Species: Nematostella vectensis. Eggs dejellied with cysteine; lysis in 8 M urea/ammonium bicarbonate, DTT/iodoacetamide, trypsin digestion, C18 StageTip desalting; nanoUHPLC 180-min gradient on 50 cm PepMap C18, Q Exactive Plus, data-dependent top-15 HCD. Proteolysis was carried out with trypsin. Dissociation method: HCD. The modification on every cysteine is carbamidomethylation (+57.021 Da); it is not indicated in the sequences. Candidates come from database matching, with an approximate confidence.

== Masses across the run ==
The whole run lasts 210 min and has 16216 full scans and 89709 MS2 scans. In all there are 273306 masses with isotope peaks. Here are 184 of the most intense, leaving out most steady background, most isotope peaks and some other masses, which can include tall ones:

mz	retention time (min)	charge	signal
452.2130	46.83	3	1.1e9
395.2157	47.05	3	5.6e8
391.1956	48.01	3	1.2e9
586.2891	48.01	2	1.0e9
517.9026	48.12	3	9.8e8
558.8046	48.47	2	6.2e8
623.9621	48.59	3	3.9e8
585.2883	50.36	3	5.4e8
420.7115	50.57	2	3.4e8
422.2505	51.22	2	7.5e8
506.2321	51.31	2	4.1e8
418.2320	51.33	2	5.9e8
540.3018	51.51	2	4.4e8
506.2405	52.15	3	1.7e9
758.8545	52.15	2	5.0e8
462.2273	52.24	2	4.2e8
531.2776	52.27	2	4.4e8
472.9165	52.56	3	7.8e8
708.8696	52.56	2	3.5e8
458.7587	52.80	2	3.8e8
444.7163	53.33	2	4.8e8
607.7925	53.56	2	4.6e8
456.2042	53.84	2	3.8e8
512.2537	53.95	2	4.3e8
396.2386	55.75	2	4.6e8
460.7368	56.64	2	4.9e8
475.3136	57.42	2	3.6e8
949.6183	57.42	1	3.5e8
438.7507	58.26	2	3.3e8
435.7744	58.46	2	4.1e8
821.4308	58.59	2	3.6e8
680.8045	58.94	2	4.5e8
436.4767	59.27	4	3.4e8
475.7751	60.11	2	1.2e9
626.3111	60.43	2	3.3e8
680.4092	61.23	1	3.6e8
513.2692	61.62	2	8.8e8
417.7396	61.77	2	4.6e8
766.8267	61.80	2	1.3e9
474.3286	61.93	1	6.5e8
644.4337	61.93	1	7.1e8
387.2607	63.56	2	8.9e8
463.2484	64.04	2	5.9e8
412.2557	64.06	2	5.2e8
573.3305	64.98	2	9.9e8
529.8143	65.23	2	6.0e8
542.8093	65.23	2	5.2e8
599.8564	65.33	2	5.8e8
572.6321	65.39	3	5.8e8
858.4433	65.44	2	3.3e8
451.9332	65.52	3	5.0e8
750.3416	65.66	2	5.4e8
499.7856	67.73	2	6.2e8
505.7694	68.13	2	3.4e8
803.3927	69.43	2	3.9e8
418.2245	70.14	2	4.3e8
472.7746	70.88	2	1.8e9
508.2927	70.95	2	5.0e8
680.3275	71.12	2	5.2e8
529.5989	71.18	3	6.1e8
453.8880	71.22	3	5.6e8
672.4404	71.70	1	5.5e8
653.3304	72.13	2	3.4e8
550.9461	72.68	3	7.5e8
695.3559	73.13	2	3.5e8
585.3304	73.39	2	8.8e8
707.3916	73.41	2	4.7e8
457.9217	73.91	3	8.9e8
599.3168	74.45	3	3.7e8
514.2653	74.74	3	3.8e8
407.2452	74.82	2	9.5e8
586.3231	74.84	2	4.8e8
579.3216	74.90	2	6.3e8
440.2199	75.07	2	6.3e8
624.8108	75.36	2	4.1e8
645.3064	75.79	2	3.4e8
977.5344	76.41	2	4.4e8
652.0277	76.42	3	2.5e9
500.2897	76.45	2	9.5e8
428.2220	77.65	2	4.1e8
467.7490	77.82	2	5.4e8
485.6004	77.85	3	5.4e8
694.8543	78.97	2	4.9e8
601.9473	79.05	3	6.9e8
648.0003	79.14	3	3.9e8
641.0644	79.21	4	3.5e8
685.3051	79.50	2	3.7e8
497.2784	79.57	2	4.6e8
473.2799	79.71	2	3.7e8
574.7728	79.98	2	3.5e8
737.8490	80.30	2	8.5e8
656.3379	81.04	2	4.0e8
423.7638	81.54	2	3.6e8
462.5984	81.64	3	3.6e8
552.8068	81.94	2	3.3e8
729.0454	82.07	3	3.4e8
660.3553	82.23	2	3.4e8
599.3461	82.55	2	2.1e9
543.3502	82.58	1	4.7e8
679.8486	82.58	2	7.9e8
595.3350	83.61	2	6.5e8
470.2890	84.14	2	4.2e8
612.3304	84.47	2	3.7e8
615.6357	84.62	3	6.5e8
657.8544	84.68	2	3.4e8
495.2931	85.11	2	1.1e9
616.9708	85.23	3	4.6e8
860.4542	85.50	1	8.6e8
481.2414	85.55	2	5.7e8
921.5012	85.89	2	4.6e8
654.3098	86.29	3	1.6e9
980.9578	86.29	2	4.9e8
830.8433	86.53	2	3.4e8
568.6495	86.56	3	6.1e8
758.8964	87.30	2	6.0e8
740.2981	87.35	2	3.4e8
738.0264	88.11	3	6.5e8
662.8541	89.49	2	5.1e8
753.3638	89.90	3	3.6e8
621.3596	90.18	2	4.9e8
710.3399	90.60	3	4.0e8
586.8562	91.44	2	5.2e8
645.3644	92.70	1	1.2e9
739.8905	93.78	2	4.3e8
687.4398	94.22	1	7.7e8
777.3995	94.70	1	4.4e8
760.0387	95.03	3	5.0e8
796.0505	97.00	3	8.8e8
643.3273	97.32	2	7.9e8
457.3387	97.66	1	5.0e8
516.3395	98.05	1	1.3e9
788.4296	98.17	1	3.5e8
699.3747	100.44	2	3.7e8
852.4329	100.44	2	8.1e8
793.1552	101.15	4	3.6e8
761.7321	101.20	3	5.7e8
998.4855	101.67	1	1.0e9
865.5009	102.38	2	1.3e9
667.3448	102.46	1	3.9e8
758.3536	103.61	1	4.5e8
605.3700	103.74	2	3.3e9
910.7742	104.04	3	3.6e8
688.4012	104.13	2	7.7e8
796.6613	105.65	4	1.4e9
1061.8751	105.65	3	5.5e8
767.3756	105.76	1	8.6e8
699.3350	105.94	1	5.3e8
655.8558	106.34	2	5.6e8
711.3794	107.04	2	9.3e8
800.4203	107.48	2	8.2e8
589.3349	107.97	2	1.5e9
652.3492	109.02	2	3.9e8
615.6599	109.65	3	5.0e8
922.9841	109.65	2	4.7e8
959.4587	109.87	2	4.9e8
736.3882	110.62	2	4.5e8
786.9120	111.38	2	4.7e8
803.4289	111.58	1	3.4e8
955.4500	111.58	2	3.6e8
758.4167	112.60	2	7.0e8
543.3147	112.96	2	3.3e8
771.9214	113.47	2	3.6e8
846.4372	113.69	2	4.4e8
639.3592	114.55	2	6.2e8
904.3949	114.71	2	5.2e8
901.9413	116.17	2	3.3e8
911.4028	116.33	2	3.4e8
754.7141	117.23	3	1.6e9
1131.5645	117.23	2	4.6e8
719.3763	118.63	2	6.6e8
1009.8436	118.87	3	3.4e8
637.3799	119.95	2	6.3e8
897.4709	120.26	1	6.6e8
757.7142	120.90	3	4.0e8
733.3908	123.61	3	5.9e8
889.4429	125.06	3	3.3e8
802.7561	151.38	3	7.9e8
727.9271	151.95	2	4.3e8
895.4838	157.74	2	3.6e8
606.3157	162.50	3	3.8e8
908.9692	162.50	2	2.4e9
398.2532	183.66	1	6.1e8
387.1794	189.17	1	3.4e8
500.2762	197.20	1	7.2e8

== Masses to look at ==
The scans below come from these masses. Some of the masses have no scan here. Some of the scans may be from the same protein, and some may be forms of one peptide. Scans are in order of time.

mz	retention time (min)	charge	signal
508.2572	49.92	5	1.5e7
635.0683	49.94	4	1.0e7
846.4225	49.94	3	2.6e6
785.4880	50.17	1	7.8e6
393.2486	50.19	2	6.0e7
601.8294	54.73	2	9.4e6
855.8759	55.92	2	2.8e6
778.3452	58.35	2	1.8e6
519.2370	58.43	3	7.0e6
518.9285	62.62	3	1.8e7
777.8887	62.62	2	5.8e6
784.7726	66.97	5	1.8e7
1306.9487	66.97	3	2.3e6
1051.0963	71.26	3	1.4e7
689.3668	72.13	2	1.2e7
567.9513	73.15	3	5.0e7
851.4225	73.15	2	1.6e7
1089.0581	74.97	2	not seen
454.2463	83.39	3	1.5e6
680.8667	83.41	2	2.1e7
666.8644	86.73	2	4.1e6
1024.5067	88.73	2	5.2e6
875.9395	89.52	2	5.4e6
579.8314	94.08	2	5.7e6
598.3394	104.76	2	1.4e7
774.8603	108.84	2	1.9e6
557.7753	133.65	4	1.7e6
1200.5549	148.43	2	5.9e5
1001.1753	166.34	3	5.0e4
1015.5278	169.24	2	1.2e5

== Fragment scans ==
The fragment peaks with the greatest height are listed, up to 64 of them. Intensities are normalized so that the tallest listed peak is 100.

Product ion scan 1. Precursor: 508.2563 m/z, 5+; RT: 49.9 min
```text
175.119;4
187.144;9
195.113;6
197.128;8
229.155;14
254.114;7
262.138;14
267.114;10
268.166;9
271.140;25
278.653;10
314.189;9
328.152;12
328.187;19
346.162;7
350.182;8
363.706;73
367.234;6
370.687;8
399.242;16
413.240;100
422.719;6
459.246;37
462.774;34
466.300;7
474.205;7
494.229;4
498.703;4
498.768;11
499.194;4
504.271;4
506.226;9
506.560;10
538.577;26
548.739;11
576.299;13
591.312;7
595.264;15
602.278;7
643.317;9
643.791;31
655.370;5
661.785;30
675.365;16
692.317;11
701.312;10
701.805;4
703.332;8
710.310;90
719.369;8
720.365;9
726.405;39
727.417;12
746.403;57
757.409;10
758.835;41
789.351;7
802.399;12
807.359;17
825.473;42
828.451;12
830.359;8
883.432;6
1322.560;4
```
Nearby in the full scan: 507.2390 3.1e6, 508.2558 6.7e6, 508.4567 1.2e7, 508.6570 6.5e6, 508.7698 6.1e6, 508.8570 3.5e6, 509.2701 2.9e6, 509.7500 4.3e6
Annotation: y(2) +KD = 262.14, y(7) = 830.36, y(9)(2+) +HE = 548.74, y(11) +PE = 1322.56, y(11)(2+) = 661.79, y(12)(2+) +P = 710.31, y(13)(2+) +P = 758.84, y(13)(3+) = 506.23, y(14)(2+) +P = 807.36, y(14)(3+) = 538.58, b(3) +HAH = 346.16, b(4) +I = 459.25, b(5)(2+) +P = 278.65, b(6) +V = 655.37, b(6)(2+) = 328.19, b(7) +A = 726.41, b(7)(2+) = 363.71, b(8) +V = 825.47, b(8)(2+) = 413.24, b(9)(2+) +V = 462.77, b(3)-H2O = 328.15, int. PP = 195.11, int. PV = 197.13, int. PVA = 268.17, int. PVAV = 367.23, int. PVAVV = 466.30, y(13)(3+) M+1 = 506.56
Assignment: HAHIPVAVVPPPPEHEESQSHKD (confidence 99%)

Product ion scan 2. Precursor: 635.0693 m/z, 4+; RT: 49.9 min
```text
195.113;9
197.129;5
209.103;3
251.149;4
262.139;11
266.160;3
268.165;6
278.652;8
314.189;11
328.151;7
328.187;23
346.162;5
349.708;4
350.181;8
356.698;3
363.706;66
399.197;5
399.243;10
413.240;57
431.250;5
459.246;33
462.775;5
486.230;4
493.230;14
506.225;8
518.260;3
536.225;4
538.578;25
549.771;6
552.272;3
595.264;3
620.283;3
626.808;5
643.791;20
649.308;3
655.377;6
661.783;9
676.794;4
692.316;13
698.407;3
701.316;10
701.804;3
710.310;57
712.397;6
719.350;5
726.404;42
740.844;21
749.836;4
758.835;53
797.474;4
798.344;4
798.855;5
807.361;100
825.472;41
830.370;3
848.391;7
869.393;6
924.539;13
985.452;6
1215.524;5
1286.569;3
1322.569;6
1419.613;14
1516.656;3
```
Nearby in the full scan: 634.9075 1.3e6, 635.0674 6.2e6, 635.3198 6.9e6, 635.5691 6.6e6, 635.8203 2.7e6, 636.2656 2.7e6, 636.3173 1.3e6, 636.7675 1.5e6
Same neutral mass as scan 1, in a different charge state and at about the same time. Recurring here: that scan's y(7), y(11), y(11)(2+), y(12)(2+), y(13)(2+), y(13)(3+), y(14)(2+) and y(14)(3+).
Annotation: y(2) +KD = 262.14, y(3) +H = 399.20, y(4) +S = 486.23, y(6) +SQ = 701.32, y(7) +E = 830.37, y(11) = 1322.57, y(11)(2+) = 661.78, y(12) +P = 1419.61, y(12)(2+) = 710.31, y(13) +P = 1516.66, y(13)(2+) = 758.84, y(13)(3+) = 506.23, y(14)(2+) +P = 807.36, y(14)(3+) = 538.58, b(2) +HA = 209.10, b(3) +H = 346.16, b(4) +I = 459.25, b(5)(2+) +P = 278.65, b(6)(2+) +V = 328.19, b(7) +A = 726.40, b(7)(2+) = 363.71, b(8) +V = 825.47, b(8)(2+) = 413.24, b(9) +V = 924.54, b(9)(2+) = 462.78, y(13)-H2O(2+) = 749.84, y(14)-NH3(2+) = 798.86, y(15)-NH3(2+) = 848.39, b(3)-H2O = 328.15, b(14)-H2O(2+) = 712.40, a(4) = 431.25, a(7) = 698.41, a(8) = 797.47, int. PP = 195.11, int. PV = 197.13, int. HI = 251.15, int. HK = 266.16, int. PVA = 268.17, int. PPPPE = 518.26
Assignment: HAHIPVAVVPPPPEHEESQSHKD (confidence 99%)

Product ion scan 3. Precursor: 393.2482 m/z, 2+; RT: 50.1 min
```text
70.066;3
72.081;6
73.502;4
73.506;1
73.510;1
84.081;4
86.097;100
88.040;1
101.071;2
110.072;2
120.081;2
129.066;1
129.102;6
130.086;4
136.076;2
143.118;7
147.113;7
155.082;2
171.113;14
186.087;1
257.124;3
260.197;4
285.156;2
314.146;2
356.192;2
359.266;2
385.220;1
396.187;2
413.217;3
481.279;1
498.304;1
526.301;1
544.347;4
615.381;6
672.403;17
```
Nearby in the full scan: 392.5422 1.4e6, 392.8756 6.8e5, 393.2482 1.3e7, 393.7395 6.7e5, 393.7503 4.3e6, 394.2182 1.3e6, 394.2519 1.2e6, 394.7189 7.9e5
Annotation: y(1) +K = 147.11, y(2) +I = 260.20, y(3) +V = 359.27, y(5) +GQ = 544.35, y(6) +A = 615.38, y(7) +G = 672.40, b(2) +LG = 171.11, b(6) = 526.30, y(1)-H2O = 129.10, y(1)-NH3 = 130.09, a(2) = 143.12, a(6) = 498.30, int. GA = 129.07, int. GQ = 186.09, int. AGQ = 257.12, int. GQV = 285.16, int. GAGQ = 314.15, int. AGQV = 356.19, immonium V = 72.08, immonium K-NH3 = 84.08, immonium L/I = 86.10, immonium Q = 101.07
Assignment: LGAGQVIK (confidence 99%)

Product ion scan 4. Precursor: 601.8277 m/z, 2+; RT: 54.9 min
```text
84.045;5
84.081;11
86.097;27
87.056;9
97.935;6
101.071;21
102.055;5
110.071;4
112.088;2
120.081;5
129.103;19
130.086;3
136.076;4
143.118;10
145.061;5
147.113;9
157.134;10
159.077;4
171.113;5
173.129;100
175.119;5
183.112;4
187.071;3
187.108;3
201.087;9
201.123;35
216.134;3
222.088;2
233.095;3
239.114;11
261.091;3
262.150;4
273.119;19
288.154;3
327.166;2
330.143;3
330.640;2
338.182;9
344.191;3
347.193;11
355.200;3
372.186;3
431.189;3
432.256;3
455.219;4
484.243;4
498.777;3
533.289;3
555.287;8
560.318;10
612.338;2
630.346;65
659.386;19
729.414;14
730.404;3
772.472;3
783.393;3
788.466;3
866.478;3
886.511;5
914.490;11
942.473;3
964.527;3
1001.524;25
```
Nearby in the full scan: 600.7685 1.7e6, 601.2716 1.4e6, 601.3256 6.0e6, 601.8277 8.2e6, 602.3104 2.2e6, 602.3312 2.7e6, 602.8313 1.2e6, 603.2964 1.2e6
Annotation: y(1) +R = 175.12, y(2) +S = 262.15, y(4) +AV = 432.26, y(5) +Q = 560.32, y(6) +V = 659.39, y(7) +I = 772.47, y(8) +N = 886.51, b(4) = 431.19, y(3)-NH3 = 344.19, y(9)-H2O(2+) = 498.78, immonium Q-NH3 = 84.05, immonium L/I = 86.10, immonium N = 87.06, immonium Q = 101.07, immonium R-NH3 = 112.09
Assignment: TSQNIVQAVSR (confidence 90%)
Another precursor seems to contribute: SLSGQVPSVAEK, 2+, precursor 601.32. Ions: y(1) = 147.11, b(2) = 201.12, b(3) = 288.15, y(3) = 347.19, y(5) = 533.29, y(6) = 630.35, y(7) = 729.41, y(9) = 914.49, y(10) = 1001.52

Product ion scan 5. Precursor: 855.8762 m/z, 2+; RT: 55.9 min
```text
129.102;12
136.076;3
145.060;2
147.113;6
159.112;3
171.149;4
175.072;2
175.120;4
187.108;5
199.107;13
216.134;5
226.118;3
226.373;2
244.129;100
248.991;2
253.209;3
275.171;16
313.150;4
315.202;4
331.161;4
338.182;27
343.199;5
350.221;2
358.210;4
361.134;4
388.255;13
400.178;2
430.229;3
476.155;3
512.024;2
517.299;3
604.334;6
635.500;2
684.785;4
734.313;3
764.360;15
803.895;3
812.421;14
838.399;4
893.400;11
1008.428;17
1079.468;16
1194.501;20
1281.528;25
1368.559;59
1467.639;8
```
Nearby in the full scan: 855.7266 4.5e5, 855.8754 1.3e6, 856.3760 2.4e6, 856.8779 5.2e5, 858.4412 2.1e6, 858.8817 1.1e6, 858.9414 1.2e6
Annotation: y(1) +K = 147.11, y(3) +GA = 275.17, y(4) +L = 388.26, y(5) +E = 517.30, y(6) +S = 604.33, y(7) +C = 764.36, y(8) +E = 893.40, y(9) +D = 1008.43, y(10) +A = 1079.47, y(11) +D = 1194.50, y(12) +S = 1281.53, y(13) +S = 1368.56, y(13)(2+) = 684.79, y(14) +V = 1467.64, y(14)(2+) = 734.31, b(2) +SG = 145.06, b(3) +V = 244.13, b(4) +V = 343.20, b(5) +S = 430.23, y(1)-H2O = 129.10, b(3)-H2O = 226.12, a(3) = 216.13, a(4) = 315.20, int. VS-CO = 159.11, int. SS = 175.07, int. VS = 187.11, int. SSDA = 361.13
Assignment: SGVVSSDADECSELGAK (confidence 99%)

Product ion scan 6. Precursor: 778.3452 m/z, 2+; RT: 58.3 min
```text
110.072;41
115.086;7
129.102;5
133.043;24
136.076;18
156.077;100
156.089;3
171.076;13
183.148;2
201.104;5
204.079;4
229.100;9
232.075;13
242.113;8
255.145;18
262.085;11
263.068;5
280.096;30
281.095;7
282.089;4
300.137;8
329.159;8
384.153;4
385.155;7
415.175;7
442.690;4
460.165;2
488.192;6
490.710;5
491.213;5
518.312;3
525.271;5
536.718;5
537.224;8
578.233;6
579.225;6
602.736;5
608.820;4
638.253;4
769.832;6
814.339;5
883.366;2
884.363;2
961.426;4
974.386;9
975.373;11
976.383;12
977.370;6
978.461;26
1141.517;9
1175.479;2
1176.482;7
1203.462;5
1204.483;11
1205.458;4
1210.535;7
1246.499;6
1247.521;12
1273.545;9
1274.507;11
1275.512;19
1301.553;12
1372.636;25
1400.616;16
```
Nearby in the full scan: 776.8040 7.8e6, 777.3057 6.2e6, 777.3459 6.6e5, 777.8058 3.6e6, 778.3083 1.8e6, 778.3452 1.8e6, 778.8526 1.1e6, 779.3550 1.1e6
Annotation: y(1) +H = 156.08, y(2) +V = 255.15, y(3) +C = 415.18, y(4) +Y = 578.23, b(4) = 518.31, b(9) = 978.46, b(10) +Y = 1141.52, b(11) +C = 1301.55, b(12) +V = 1400.62, b(9)-NH3 = 961.43, a(12) = 1372.64, precursor-NH3(2+) = 769.83, immonium H = 110.07, immonium C(cam) = 133.04, immonium Y = 136.08
Assignment: RTFLGSNSDYCVH (confidence 55%)

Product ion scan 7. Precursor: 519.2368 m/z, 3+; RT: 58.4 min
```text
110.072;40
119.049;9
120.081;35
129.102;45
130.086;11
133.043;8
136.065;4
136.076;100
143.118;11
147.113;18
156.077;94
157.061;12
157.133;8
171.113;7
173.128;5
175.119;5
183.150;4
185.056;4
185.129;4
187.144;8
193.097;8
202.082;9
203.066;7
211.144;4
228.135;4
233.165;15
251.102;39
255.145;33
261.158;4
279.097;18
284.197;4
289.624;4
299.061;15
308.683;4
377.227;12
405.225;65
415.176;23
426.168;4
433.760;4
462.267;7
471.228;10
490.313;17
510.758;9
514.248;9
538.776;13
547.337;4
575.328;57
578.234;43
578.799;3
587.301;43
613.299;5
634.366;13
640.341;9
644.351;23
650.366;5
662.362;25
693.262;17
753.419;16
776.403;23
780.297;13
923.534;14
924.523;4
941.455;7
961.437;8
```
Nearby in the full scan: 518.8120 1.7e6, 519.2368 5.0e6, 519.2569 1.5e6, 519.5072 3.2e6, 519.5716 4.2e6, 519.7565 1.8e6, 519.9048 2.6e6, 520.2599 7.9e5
Annotation: y(1) +H = 156.08, y(2) +V = 255.15, y(3) +C = 415.18, y(4) +Y = 578.23, y(4)(2+) = 289.62, y(5) +D = 693.26, y(6) +S = 780.30, b(3) +RTF = 405.23, b(5) +LG = 575.33, b(6) +S = 662.36, b(7) +N = 776.40, b(6)-H2O = 644.35, b(9)-NH3 = 961.44, a(3) = 377.23, a(5) = 547.34, a(6) = 634.37, int. LG-CO = 143.12, int. LG = 171.11, int. SD-H2O = 185.06, int. SN = 202.08, int. SD = 203.07, int. FL-CO = 233.17, int. DY-CO = 251.10, int. FL = 261.16, int. DY = 279.10, immonium H = 110.07, immonium F = 120.08, immonium C(cam) = 133.04, immonium Y = 136.08
Assignment: RTFLGSNSDYCVH (confidence 99%)

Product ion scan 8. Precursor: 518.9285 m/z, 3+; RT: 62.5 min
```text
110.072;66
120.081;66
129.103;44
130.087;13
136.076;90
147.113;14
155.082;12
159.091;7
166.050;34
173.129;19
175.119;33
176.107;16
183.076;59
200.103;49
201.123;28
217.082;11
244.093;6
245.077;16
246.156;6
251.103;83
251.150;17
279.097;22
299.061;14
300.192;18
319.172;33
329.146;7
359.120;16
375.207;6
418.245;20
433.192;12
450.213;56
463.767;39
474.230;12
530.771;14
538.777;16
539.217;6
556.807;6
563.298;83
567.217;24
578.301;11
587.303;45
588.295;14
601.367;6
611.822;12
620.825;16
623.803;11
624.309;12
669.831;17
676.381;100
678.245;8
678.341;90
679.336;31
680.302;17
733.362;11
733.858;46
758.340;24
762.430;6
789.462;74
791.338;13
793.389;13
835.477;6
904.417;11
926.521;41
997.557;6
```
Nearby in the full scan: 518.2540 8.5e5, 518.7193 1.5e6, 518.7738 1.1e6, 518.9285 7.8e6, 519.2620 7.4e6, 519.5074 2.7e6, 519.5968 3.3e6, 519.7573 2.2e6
Annotation: y(1) +R = 175.12, y(3) +GS = 319.17, y(4) +M = 450.21, y(5) +I = 563.30, y(6) +I = 676.38, y(7) +L = 789.46, y(8) +H = 926.52, y(8)(2+) = 463.77, y(9) +A = 997.56, y(11)(2+) +EN = 620.83, y(12)(2+) +D = 678.34, b(2) +AQ = 200.10, y(4)-NH3 = 433.19, y(11)-H2O(2+) = 611.82, y(12)-NH3(2+) = 669.83, y(13)-H2O(2+) = 733.36, y(13)-NH3(2+) = 733.86, b(2)-NH3 = 183.08, int. DE-CO = 217.08, int. QD = 244.09, int. DE = 245.08, int. HL = 251.15, int. DEN = 359.12, immonium H = 110.07
Assignment: AQDENAHLIIMGSR (confidence 99%)

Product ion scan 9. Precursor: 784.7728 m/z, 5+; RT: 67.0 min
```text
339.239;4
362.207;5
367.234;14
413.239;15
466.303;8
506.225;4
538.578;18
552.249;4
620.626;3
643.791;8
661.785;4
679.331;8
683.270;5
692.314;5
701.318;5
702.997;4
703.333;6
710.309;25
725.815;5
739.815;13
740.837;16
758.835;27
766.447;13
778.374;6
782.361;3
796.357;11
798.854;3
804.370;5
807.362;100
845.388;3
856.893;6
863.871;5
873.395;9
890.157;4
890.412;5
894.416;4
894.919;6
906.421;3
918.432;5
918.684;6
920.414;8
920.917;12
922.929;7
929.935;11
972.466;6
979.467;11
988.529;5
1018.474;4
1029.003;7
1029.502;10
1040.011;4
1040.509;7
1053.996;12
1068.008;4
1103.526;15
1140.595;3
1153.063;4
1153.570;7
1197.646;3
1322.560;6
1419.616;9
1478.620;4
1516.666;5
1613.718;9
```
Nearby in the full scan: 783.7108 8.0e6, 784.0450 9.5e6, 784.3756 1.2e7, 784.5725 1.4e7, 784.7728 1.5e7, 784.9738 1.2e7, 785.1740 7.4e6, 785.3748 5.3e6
Annotation: y(6) = 701.32, y(11) = 1322.56, y(11)(2+) = 661.79, y(12) +P = 1419.62, y(12)(2+) = 710.31, y(13) +P = 1516.67, y(13)(2+) = 758.84, y(13)(3+) = 506.23, y(14) +P = 1613.72, y(14)(2+) = 807.36, y(14)(3+) = 538.58, y(15)(2+) +V = 856.89, y(16)(2+) +V = 906.42, y(19)(2+) +PVA = 1040.01, b(3) +TFL = 362.21, b(15)(2+) = 863.87, b(16)(2+) +I = 920.41, b(18)(2+) +PV = 1018.47, b(19)(2+) +A = 1054.00, b(19)(3+) = 703.00, b(20)(2+) +V = 1103.53, b(21)(2+) +V = 1153.06, y(14)-NH3(2+) = 798.85, int. PVAV = 367.23, int. PVAVV = 466.30, b(19)(3+) M+1 = 703.33, b(16)(2+) M+1 = 920.92, y(19)(2+) M+1 = 1040.51, b(21)(2+) M+1 = 1153.57
Assignment: TFLGSNSDYCVHHAHIPVAVVPPPPEHEESQSHKD via the M+2 peak (confidence 90%)

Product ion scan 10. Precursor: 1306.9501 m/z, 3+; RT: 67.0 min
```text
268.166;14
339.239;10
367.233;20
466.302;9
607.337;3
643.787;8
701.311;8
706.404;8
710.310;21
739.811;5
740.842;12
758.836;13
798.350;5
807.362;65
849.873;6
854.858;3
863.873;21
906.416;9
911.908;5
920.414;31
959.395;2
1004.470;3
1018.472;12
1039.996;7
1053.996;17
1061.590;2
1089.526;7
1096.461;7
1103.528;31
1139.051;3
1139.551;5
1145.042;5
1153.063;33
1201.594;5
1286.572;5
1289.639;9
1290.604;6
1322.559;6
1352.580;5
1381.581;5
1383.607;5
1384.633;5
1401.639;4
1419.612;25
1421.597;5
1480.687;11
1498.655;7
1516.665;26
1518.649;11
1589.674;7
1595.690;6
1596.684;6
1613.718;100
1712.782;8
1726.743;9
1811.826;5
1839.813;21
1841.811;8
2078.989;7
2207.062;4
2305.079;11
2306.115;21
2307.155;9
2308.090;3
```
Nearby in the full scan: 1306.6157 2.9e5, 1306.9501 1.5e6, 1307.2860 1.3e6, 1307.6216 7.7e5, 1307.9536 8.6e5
Annotation: y(6) = 701.31, y(8) +EE = 959.40, y(9) +H = 1096.46, y(11) +PE = 1322.56, y(12) +P = 1419.61, y(12)(2+) = 710.31, y(13) +P = 1516.67, y(13)(2+) = 758.84, y(14) +P = 1613.72, y(14)(2+) = 807.36, y(15) +V = 1712.78, y(16)(2+) +V = 906.42, y(19) +PVA = 2078.99, y(19)(2+) = 1040.00, b(12) = 1381.58, b(13) +H = 1518.65, b(14) +A = 1589.67, b(15) +H = 1726.74, b(15)(2+) = 863.87, b(16) +I = 1839.81, b(16)(2+) = 920.41, b(18)(2+) +PV = 1018.47, b(19)(2+) +A = 1054.00, b(20)(2+) +V = 1103.53, b(21)(2+) +V = 1153.06, b(22)(2+) +P = 1201.59, y(13)-H2O = 1498.66, y(14)-H2O = 1595.69, y(14)-NH3 = 1596.68, y(14)-H2O(2+) = 798.35, b(15)-H2O(2+) = 854.86, b(16)-NH3(2+) = 911.91, b(24)-H2O(2+) = 1289.64, a(16) = 1811.83, int. PVA = 268.17, int. PVAV = 367.23, int. PVAVV = 466.30
Assignment: TFLGSNSDYCVHHAHIPVAVVPPPPEHEESQSHKD via the M+1 peak (confidence 90%)

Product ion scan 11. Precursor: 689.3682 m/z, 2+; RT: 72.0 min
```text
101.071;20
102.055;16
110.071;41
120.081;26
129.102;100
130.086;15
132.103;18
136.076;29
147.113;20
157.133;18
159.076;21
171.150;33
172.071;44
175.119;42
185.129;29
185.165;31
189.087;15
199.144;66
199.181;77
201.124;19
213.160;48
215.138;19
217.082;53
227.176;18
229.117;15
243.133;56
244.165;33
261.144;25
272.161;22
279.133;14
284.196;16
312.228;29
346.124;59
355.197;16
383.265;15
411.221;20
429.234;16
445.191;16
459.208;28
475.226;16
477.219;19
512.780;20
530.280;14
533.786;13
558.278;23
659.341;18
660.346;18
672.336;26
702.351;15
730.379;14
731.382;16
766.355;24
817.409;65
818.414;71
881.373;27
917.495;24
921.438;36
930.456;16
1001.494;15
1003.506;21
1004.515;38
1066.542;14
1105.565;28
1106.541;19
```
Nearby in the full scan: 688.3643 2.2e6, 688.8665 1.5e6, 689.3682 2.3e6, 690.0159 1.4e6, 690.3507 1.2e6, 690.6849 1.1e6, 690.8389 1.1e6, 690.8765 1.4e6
Annotation: y(1) +R = 175.12, y(7) = 766.36, y(8) +D = 881.37, b(2) +VV = 199.14, b(3) +L = 312.23, b(4) +A = 383.27, y(7)-CH4SO = 702.35, a(2) = 171.15
Assignment: VVLALDGSVNSM[Oxidation]R via the M+1 peak (confidence 70%)

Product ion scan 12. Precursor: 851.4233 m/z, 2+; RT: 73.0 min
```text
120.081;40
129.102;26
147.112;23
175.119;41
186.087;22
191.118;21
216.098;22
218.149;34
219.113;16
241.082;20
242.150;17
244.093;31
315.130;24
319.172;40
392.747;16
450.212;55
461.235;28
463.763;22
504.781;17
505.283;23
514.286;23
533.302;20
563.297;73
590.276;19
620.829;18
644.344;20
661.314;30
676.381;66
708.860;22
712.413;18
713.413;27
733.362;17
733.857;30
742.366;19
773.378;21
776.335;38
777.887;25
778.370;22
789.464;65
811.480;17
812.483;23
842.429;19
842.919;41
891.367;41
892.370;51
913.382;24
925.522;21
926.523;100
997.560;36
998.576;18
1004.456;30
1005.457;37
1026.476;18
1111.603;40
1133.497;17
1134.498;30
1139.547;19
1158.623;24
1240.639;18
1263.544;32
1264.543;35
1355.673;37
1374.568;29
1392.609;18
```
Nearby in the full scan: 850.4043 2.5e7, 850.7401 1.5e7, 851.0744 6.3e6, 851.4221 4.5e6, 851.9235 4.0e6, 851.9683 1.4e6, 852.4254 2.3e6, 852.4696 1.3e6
Compared with scan 8, the neutral mass is about 147.07 Da heavier. Recurring here: scan 8's y(4), y(5), y(6), y(7), y(8), y(8)(2+), y(9) and y(11)(2+).
Annotation: y(1) +R = 175.12, y(3) +GS = 319.17, y(4) +M = 450.21, y(5) +I = 563.30, y(6) +I = 676.38, y(7) +L = 789.46, y(8) +H = 926.52, y(8)(2+) = 463.76, y(9) +A = 997.56, y(10) +N = 1111.60, y(11) +E = 1240.64, y(11)(2+) = 620.83, y(12) +D = 1355.67, y(13)(2+) +Q = 742.37, y(14)(2+) +A = 777.89, b(2) +FA = 219.11, b(8) = 913.38, b(10) +LI = 1139.55, y(13)-H2O(2+) = 733.36, y(13)-NH3(2+) = 733.86, a(2) = 191.12, int. NA = 186.09, int. QD-CO = 216.10, int. QD = 244.09, int. AQD = 315.13, immonium F = 120.08
Assignment: FAQDENAHLIIMGSR (confidence 99%)

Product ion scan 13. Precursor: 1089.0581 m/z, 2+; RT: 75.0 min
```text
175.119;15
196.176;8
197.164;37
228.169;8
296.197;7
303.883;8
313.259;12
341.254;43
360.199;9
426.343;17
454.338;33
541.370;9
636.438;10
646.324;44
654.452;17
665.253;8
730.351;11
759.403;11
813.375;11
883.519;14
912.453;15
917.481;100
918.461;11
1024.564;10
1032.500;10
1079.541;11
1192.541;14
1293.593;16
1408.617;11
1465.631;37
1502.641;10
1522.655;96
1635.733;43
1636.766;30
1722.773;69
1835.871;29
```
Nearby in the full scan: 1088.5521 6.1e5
Annotation: y(1) +R = 175.12, y(3) +NA = 360.20, y(7) = 646.32, y(8) +L = 759.40, y(10) +GT = 917.48, y(11) +D = 1032.50, y(12) +C = 1192.54, y(13) +T = 1293.59, y(14) +D = 1408.62, y(15) +G = 1465.63, y(16) +G = 1522.66, y(17) +L = 1635.73, y(18) +S = 1722.77, y(19) +I = 1835.87, b(2) +KV = 228.17, b(3) +I = 341.25, b(4) +I = 454.34, b(5) +S = 541.37, b(6) +L = 654.45, b(9) +GGD = 883.52, b(6)-H2O = 636.44, a(3) = 313.26, a(4) = 426.34, precursor-H2O(2+) = 1079.54
Assignment: KVIISLGGDTCDGTLGSAANAR via the M+1 peak (confidence 99%)

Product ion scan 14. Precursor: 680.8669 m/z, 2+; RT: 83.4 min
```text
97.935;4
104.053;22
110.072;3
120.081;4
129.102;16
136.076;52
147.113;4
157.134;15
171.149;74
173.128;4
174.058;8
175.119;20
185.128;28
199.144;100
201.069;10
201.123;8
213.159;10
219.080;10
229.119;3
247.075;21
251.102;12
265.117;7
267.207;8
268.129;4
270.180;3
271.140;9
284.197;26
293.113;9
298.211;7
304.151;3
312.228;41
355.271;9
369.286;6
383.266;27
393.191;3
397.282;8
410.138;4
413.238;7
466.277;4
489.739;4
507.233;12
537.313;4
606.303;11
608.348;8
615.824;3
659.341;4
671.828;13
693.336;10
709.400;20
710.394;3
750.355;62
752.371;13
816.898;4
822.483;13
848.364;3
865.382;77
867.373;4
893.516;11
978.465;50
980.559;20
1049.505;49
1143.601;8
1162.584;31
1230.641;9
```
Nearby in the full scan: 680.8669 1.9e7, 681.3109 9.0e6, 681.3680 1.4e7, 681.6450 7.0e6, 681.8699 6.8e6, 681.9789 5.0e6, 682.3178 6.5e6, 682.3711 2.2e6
Annotation: y(1) +R = 175.12, y(3) +SM = 393.19, y(4) +N = 507.23, y(5) +V = 606.30, y(6) +S = 693.34, y(7) +G = 750.36, y(8) +D = 865.38, y(9) +L = 978.47, y(9)(2+) = 489.74, y(10) +A = 1049.51, y(11) +L = 1162.58, b(2) +VV = 199.14, b(3) +L = 312.23, b(4) +A = 383.27, y(8)-NH3 = 848.36, a(2) = 171.15, a(4) = 355.27, int. LA-CO = 157.13, int. LA = 185.13, int. SM-H2O = 201.07, int. LD-CO = 201.12, int. VL = 213.16, int. SM = 219.08, int. LD = 229.12, int. VLA = 284.20, int. LAL = 298.21, int. VLAL = 397.28, int. LALD = 413.24, immonium M = 104.05
Assignment: VVLALDGSVNSMR (confidence 99%)

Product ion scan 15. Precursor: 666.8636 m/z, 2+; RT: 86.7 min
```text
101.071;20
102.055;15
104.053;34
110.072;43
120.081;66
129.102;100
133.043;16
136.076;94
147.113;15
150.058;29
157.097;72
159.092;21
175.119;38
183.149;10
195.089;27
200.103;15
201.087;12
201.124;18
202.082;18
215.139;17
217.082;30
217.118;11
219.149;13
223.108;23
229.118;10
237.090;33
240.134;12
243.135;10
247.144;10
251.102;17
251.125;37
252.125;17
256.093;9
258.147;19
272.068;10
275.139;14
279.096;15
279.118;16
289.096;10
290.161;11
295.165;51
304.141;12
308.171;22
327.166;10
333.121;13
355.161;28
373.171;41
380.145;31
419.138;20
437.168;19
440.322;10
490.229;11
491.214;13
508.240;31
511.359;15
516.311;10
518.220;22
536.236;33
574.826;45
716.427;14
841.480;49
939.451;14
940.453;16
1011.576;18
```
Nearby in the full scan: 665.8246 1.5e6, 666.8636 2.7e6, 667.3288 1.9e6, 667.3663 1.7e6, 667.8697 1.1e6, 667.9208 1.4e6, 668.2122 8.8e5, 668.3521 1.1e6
Annotation: y(1) +M = 150.06, y(2) +S = 237.09, b(4) = 440.32, b(5) +A = 511.36, y(3)-H2O = 333.12, immonium M = 104.05
Assignment: KVVLALDGSVNSM (confidence 70%)

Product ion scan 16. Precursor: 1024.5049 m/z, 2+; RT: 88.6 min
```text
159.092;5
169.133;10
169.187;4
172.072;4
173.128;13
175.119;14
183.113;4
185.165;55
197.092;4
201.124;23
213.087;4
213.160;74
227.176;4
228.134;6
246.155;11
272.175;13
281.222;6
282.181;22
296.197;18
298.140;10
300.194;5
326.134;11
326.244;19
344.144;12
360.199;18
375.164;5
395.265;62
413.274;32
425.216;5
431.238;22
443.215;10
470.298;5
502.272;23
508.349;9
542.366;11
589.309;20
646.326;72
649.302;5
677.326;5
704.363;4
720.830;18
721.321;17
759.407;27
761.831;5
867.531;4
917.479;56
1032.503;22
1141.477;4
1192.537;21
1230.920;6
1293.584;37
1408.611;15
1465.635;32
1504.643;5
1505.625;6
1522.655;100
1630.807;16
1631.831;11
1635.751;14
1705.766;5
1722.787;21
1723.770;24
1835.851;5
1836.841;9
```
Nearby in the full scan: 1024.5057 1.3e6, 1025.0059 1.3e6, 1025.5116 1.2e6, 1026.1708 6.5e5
Annotation: y(1) +R = 175.12, y(2) +A = 246.16, y(3) +N = 360.20, y(4) +A = 431.24, y(5) +A = 502.27, y(6) +S = 589.31, y(7) +G = 646.33, y(8) +L = 759.41, y(10) +GT = 917.48, y(11) +D = 1032.50, y(12) +C = 1192.54, y(13) +T = 1293.58, y(14) +D = 1408.61, y(15) +G = 1465.64, y(16) +G = 1522.66, y(16)(2+) = 761.83, y(17) +L = 1635.75, y(19) +IS = 1835.85, b(2) +VI = 213.16, b(3) +I = 326.24, b(4) +S = 413.27, y(16)-H2O = 1504.64, y(16)-NH3 = 1505.63, b(4)-H2O = 395.27, b(5)-H2O = 508.35, a(2) = 185.17, int. IS-CO = 173.13, int. IS-H2O = 183.11, int. IS = 201.12, int. II = 227.18, int. LGG = 228.13, y(19) M+1 = 1836.84
Assignment: VIISLGGDTCDGTLGSAANAR (confidence 99%)

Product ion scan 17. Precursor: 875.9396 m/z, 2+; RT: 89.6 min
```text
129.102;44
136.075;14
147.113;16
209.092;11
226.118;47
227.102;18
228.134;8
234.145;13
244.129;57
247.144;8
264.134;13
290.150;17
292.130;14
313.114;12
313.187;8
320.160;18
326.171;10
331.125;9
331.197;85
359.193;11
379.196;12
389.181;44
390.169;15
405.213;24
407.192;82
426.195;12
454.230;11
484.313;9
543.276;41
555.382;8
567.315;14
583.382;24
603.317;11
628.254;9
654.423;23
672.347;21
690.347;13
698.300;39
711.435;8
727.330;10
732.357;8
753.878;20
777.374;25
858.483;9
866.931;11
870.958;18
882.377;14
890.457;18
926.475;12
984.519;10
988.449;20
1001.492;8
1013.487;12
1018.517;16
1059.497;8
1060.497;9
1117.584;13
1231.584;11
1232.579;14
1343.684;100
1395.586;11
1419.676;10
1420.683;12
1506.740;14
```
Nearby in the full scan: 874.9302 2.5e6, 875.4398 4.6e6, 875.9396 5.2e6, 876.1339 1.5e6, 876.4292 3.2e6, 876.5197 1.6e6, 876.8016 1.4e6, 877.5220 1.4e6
Annotation: y(1) +K = 147.11, y(3) +PD = 359.19, y(5) +PF = 603.32, y(8) +PQC = 988.45, y(9) +A = 1059.50, y(11) +TA = 1231.58, b(2) +QY = 292.13, b(3) +L = 405.21, b(8) = 858.48, y(1)-H2O = 129.10, y(2)-H2O = 244.13, a(2) = 264.13, immonium Y = 136.08, y(9) M+1 = 1060.50, y(11) M+1 = 1232.58
Assignment: QYLITAAPQCPFPDK via the M+2 peak (confidence 98%)

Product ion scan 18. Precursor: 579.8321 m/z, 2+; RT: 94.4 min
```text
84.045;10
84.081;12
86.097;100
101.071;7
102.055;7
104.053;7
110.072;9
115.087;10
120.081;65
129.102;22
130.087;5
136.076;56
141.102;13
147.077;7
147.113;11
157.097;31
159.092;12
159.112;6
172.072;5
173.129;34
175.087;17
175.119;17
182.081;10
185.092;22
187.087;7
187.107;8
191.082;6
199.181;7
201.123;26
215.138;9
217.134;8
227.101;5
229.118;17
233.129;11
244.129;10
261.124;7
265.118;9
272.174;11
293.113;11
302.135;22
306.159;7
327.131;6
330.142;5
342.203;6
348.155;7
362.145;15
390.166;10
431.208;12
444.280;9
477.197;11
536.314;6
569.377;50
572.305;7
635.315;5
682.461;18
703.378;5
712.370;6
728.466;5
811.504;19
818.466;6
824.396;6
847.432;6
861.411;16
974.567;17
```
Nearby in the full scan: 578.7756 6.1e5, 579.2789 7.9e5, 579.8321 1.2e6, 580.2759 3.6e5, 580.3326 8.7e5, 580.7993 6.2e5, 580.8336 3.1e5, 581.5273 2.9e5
Annotation: y(1) +R = 175.12, y(5) = 569.38, y(6) +L = 682.46, y(7) +E = 811.50, y(8) +Y = 974.57, y(9)(2+) +P = 536.31, b(2) +SP = 185.09, b(3) +Y = 348.16, b(4) +E = 477.20, b(3)-H2O = 330.14, a(2) = 157.10, int. PYE = 390.17, immonium E-H2O = 84.05, immonium L/I = 86.10, immonium E = 102.06, immonium Y = 136.08
Assignment: SPYELPLAIR (confidence 99%)

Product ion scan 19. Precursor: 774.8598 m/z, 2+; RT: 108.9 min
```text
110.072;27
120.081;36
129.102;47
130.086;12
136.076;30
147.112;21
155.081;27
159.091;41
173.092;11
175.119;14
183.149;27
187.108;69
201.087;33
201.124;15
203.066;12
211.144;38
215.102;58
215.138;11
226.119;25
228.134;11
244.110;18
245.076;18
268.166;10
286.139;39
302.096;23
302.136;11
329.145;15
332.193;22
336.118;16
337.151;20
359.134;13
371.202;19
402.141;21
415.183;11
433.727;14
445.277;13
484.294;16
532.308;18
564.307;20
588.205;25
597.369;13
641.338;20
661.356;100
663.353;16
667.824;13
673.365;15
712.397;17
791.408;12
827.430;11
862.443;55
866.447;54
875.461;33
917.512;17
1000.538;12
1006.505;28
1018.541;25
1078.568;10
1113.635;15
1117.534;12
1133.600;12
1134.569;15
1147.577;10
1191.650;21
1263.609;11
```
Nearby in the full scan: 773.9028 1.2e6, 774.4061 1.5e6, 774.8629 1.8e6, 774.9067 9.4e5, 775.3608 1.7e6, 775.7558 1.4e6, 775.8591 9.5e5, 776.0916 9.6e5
Annotation: y(1) +K = 147.11, y(3) +GQ = 332.19, y(4) +L = 445.28, y(5) +S = 532.31, y(6) +M = 663.35, y(7) +Q = 791.41, y(8) +A = 862.44, y(10) +GV = 1018.54, y(11) +E = 1147.58, b(3) +[Carbamyl]-GWD = 402.14, b(5) +EG = 588.21, y(1)-H2O = 129.10, y(1)-NH3 = 130.09, int. GVA = 228.13, int. EGV = 286.14, int. DEG = 302.10, immonium W = 159.09
Assignment: [Carbamyl]-GWDEGVAQMSLGQK (confidence 80%)

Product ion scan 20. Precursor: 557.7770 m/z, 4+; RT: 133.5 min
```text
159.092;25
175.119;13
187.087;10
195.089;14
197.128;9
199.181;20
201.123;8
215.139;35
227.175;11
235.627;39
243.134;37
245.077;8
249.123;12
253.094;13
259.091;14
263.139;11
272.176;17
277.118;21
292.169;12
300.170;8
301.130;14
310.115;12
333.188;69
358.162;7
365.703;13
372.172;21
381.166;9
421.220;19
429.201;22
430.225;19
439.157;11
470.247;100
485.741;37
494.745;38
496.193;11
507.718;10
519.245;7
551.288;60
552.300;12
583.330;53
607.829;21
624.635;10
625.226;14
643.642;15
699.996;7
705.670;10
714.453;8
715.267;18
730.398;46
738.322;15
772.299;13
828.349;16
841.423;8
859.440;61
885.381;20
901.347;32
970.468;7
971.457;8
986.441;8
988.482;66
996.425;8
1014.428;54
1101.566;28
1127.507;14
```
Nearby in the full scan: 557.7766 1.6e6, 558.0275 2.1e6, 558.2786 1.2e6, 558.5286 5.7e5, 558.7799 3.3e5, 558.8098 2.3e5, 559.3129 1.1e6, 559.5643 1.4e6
Annotation: y(1) +R = 175.12, y(3) +GT = 333.19, y(4) +H = 470.25, y(4)(2+) = 235.63, y(5) +L = 583.33, y(5)(2+) = 292.17, y(6) +F = 730.40, y(6)(2+) = 365.70, y(7) +E = 859.44, y(7)(2+) = 430.23, y(8) +E = 988.48, y(8)(2+) = 494.75, y(9) +L = 1101.57, y(9)(2+) = 551.29, y(10)(2+) +I = 607.83, y(15)(3+) = 624.64, y(16)(3+) +G = 643.64, y(17)(3+) +W = 705.67, b(2) +IW = 300.17, b(6) = 738.32, b(7) +F = 885.38, b(8) +E = 1014.43, b(8)(2+) = 507.72, b(9) +I = 1127.51, y(7)-H2O = 841.42, y(7)-H2O(2+) = 421.22, y(8)-H2O = 970.47, y(8)-NH3 = 971.46, y(8)-H2O(2+) = 485.74, b(8)-H2O = 996.43, a(2) = 272.18, a(8) = 986.44, int. GH = 195.09, int. IL-CO = 199.18, int. EI-CO = 215.14, int. IL = 227.18, int. EI = 243.13, int. DE = 245.08, int. EF-CO = 249.12, int. HD = 253.09, int. EE = 259.09, int. EF = 277.12, int. GHD = 310.12, int. WGH = 381.17, int. GHDE = 439.16, int. WGHD = 496.19, int. EFEI = 519.25, immonium W = 159.09
Assignment: IWGHDEFEILEEFLHGTR (confidence 99%)

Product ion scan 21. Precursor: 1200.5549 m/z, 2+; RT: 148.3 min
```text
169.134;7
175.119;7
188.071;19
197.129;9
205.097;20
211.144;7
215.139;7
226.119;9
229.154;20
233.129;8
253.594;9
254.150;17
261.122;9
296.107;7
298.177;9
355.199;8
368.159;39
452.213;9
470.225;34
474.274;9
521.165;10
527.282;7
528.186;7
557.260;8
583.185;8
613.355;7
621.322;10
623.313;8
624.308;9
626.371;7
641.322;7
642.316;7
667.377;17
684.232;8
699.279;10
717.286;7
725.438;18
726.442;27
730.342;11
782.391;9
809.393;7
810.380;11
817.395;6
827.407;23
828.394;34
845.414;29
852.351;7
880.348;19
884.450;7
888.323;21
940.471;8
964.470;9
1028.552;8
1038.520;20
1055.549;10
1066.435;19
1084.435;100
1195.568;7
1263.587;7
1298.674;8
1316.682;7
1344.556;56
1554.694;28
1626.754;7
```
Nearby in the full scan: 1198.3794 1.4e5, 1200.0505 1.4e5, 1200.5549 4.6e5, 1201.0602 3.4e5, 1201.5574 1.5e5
Annotation: -
Assignment: unknown

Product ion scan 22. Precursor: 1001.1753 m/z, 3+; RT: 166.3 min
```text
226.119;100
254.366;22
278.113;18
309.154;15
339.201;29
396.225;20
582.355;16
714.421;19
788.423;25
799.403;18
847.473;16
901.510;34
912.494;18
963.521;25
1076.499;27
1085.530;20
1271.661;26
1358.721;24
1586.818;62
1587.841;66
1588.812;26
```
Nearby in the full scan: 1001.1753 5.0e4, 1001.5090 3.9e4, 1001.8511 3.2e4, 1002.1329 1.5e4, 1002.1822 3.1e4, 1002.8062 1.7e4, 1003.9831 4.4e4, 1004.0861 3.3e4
Annotation: y(6) = 788.42, y(7) +I = 901.51, y(12) = 1358.72, y(14) +PM = 1586.82, b(2) +YN = 278.11, b(9) = 1076.50, int. PQI = 339.20
Assignment: YNPQTLMEVPQIPMSEAGLILDNWLK via the M+1 peak (confidence 45%); else YNPQTLMEVPQ[Deamidated]IPMSEAGLILDNWLK (confidence 10%)
Deamidation and a 13C precursor both add about 1 Da.

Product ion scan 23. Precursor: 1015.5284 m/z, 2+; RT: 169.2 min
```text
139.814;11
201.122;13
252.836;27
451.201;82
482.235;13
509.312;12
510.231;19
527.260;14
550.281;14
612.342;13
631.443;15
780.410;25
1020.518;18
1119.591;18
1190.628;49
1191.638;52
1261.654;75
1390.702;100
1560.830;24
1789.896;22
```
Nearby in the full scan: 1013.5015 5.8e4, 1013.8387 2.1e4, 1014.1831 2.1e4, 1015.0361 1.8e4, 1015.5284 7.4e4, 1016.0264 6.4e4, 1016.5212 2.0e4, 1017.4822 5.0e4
Annotation: y(4) = 550.28, y(8) = 1020.52, y(9) +V = 1119.59, y(10) +A = 1190.63, y(11) +A = 1261.65, y(12) +E = 1390.70, y(14) +GI = 1560.83, b(5) = 527.26, b(5)-NH3 = 510.23, y(10) M+1 = 1191.64
Assignment: IQNNGIEAAVEELVMLMR (confidence 90%)

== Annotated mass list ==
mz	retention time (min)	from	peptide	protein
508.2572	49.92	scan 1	HAHIPVAVVPPPPEHEESQSHKD	UspA domain-containing protein (A7SDN9)
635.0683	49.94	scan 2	HAHIPVAVVPPPPEHEESQSHKD	UspA domain-containing protein (A7SDN9)
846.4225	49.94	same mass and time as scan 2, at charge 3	HAHIPVAVVPPPPEHEESQSHKD	UspA domain-containing protein (A7SDN9)
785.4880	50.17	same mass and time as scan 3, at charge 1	LGAGQVIK	peptidylprolyl isomerase (A7SY88)
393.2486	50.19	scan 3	LGAGQVIK	peptidylprolyl isomerase (A7SY88)
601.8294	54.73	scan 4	TSQNIVQAVSR	Gamma-glutamyltransferase (A7SF26)
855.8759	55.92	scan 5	SGVVSSDADECSELGAK	Gamma-glutamyltransferase (A7SF26)
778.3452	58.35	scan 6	RTFLGSNSDYCVH (uncertain)	UspA domain-containing protein (A7SDN9), if the peptide is right
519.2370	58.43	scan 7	RTFLGSNSDYCVH	UspA domain-containing protein (A7SDN9)
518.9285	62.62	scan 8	AQDENAHLIIMGSR	UspA domain-containing protein (A7SDN9)
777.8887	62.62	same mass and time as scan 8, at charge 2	AQDENAHLIIMGSR	UspA domain-containing protein (A7SDN9)
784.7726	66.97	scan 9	TFLGSNSDYCVHHAHIPVAVVPPPPEHEESQSHKD via the M+2 peak	UspA domain-containing protein (A7SDN9)
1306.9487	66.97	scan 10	TFLGSNSDYCVHHAHIPVAVVPPPPEHEESQSHKD via the M+1 peak	UspA domain-containing protein (A7SDN9)
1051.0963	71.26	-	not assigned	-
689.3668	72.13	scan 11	VVLALDGSVNSM[Oxidation]R via the M+1 peak (uncertain)	UspA domain-containing protein (A7SDN9), if the peptide is right
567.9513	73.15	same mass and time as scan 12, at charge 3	FAQDENAHLIIMGSR	UspA domain-containing protein (A7SDN9)
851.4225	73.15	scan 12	FAQDENAHLIIMGSR	UspA domain-containing protein (A7SDN9)
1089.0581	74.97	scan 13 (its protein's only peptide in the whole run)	KVIISLGGDTCDGTLGSAANAR via the M+1 peak	chitinase (A7S5Y6) (rests on one peptide)
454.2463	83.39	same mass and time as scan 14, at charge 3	VVLALDGSVNSMR	UspA domain-containing protein (A7SDN9)
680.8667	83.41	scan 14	VVLALDGSVNSMR	UspA domain-containing protein (A7SDN9)
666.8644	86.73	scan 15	KVVLALDGSVNSM (uncertain)	UspA domain-containing protein (A7SDN9), if the peptide is right
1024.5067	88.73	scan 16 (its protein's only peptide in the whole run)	VIISLGGDTCDGTLGSAANAR	chitinase (A7S5Y6) (rests on one peptide)
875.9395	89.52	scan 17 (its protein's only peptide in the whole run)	QYLITAAPQCPFPDK via the M+2 peak	chitinase (A7S5Y6) (rests on one peptide)
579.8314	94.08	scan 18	SPYELPLAIR	Gamma-glutamyltransferase (A7SF26)
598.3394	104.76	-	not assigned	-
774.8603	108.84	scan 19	[Carbamyl]-GWDEGVAQMSLGQK (uncertain)	peptidylprolyl isomerase (A7SY88), if the peptide is right
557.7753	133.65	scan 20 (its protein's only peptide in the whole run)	IWGHDEFEILEEFLHGTR	Serpin domain-containing protein (A7SKW8) (rests on one peptide)
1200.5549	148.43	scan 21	not assigned	-
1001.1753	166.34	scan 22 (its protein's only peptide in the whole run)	YNPQTLMEVPQIPMSEAGLILDNWLK via the M+1 peak (only a guess)	NACHT domain-containing protein (A7RNA8), if the peptide is right (rests on one peptide)
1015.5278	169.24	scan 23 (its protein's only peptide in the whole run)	IQNNGIEAAVEELVMLMR	RZ-type domain-containing protein (A7T022) (rests on one peptide)

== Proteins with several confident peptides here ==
- Scans 1, 2, 7, 8, 9, 10, 12 and 14: 6 peptides of UspA domain-containing protein (NEMVEDRAFT_v1g244537, A7SDN9). These scans cover residues 12-24, 121-135 and 142-177 of its 177 residues. Scans 6, 11 and 15 may belong here too.
- Scans 4, 5 and 18: 3 peptides of Gamma-glutamyltransferase (NEMVEDRAFT_v1g189103, A7SF26). These scans cover residues 52-68, 532-541 and 555-565 of its 586 residues.
- Scans 13, 16 and 17: 3 peptides of chitinase (NEMVEDRAFT_v1g207312, A7S5Y6). These scans cover residues 163-184 and 244-258 of its 312 residues.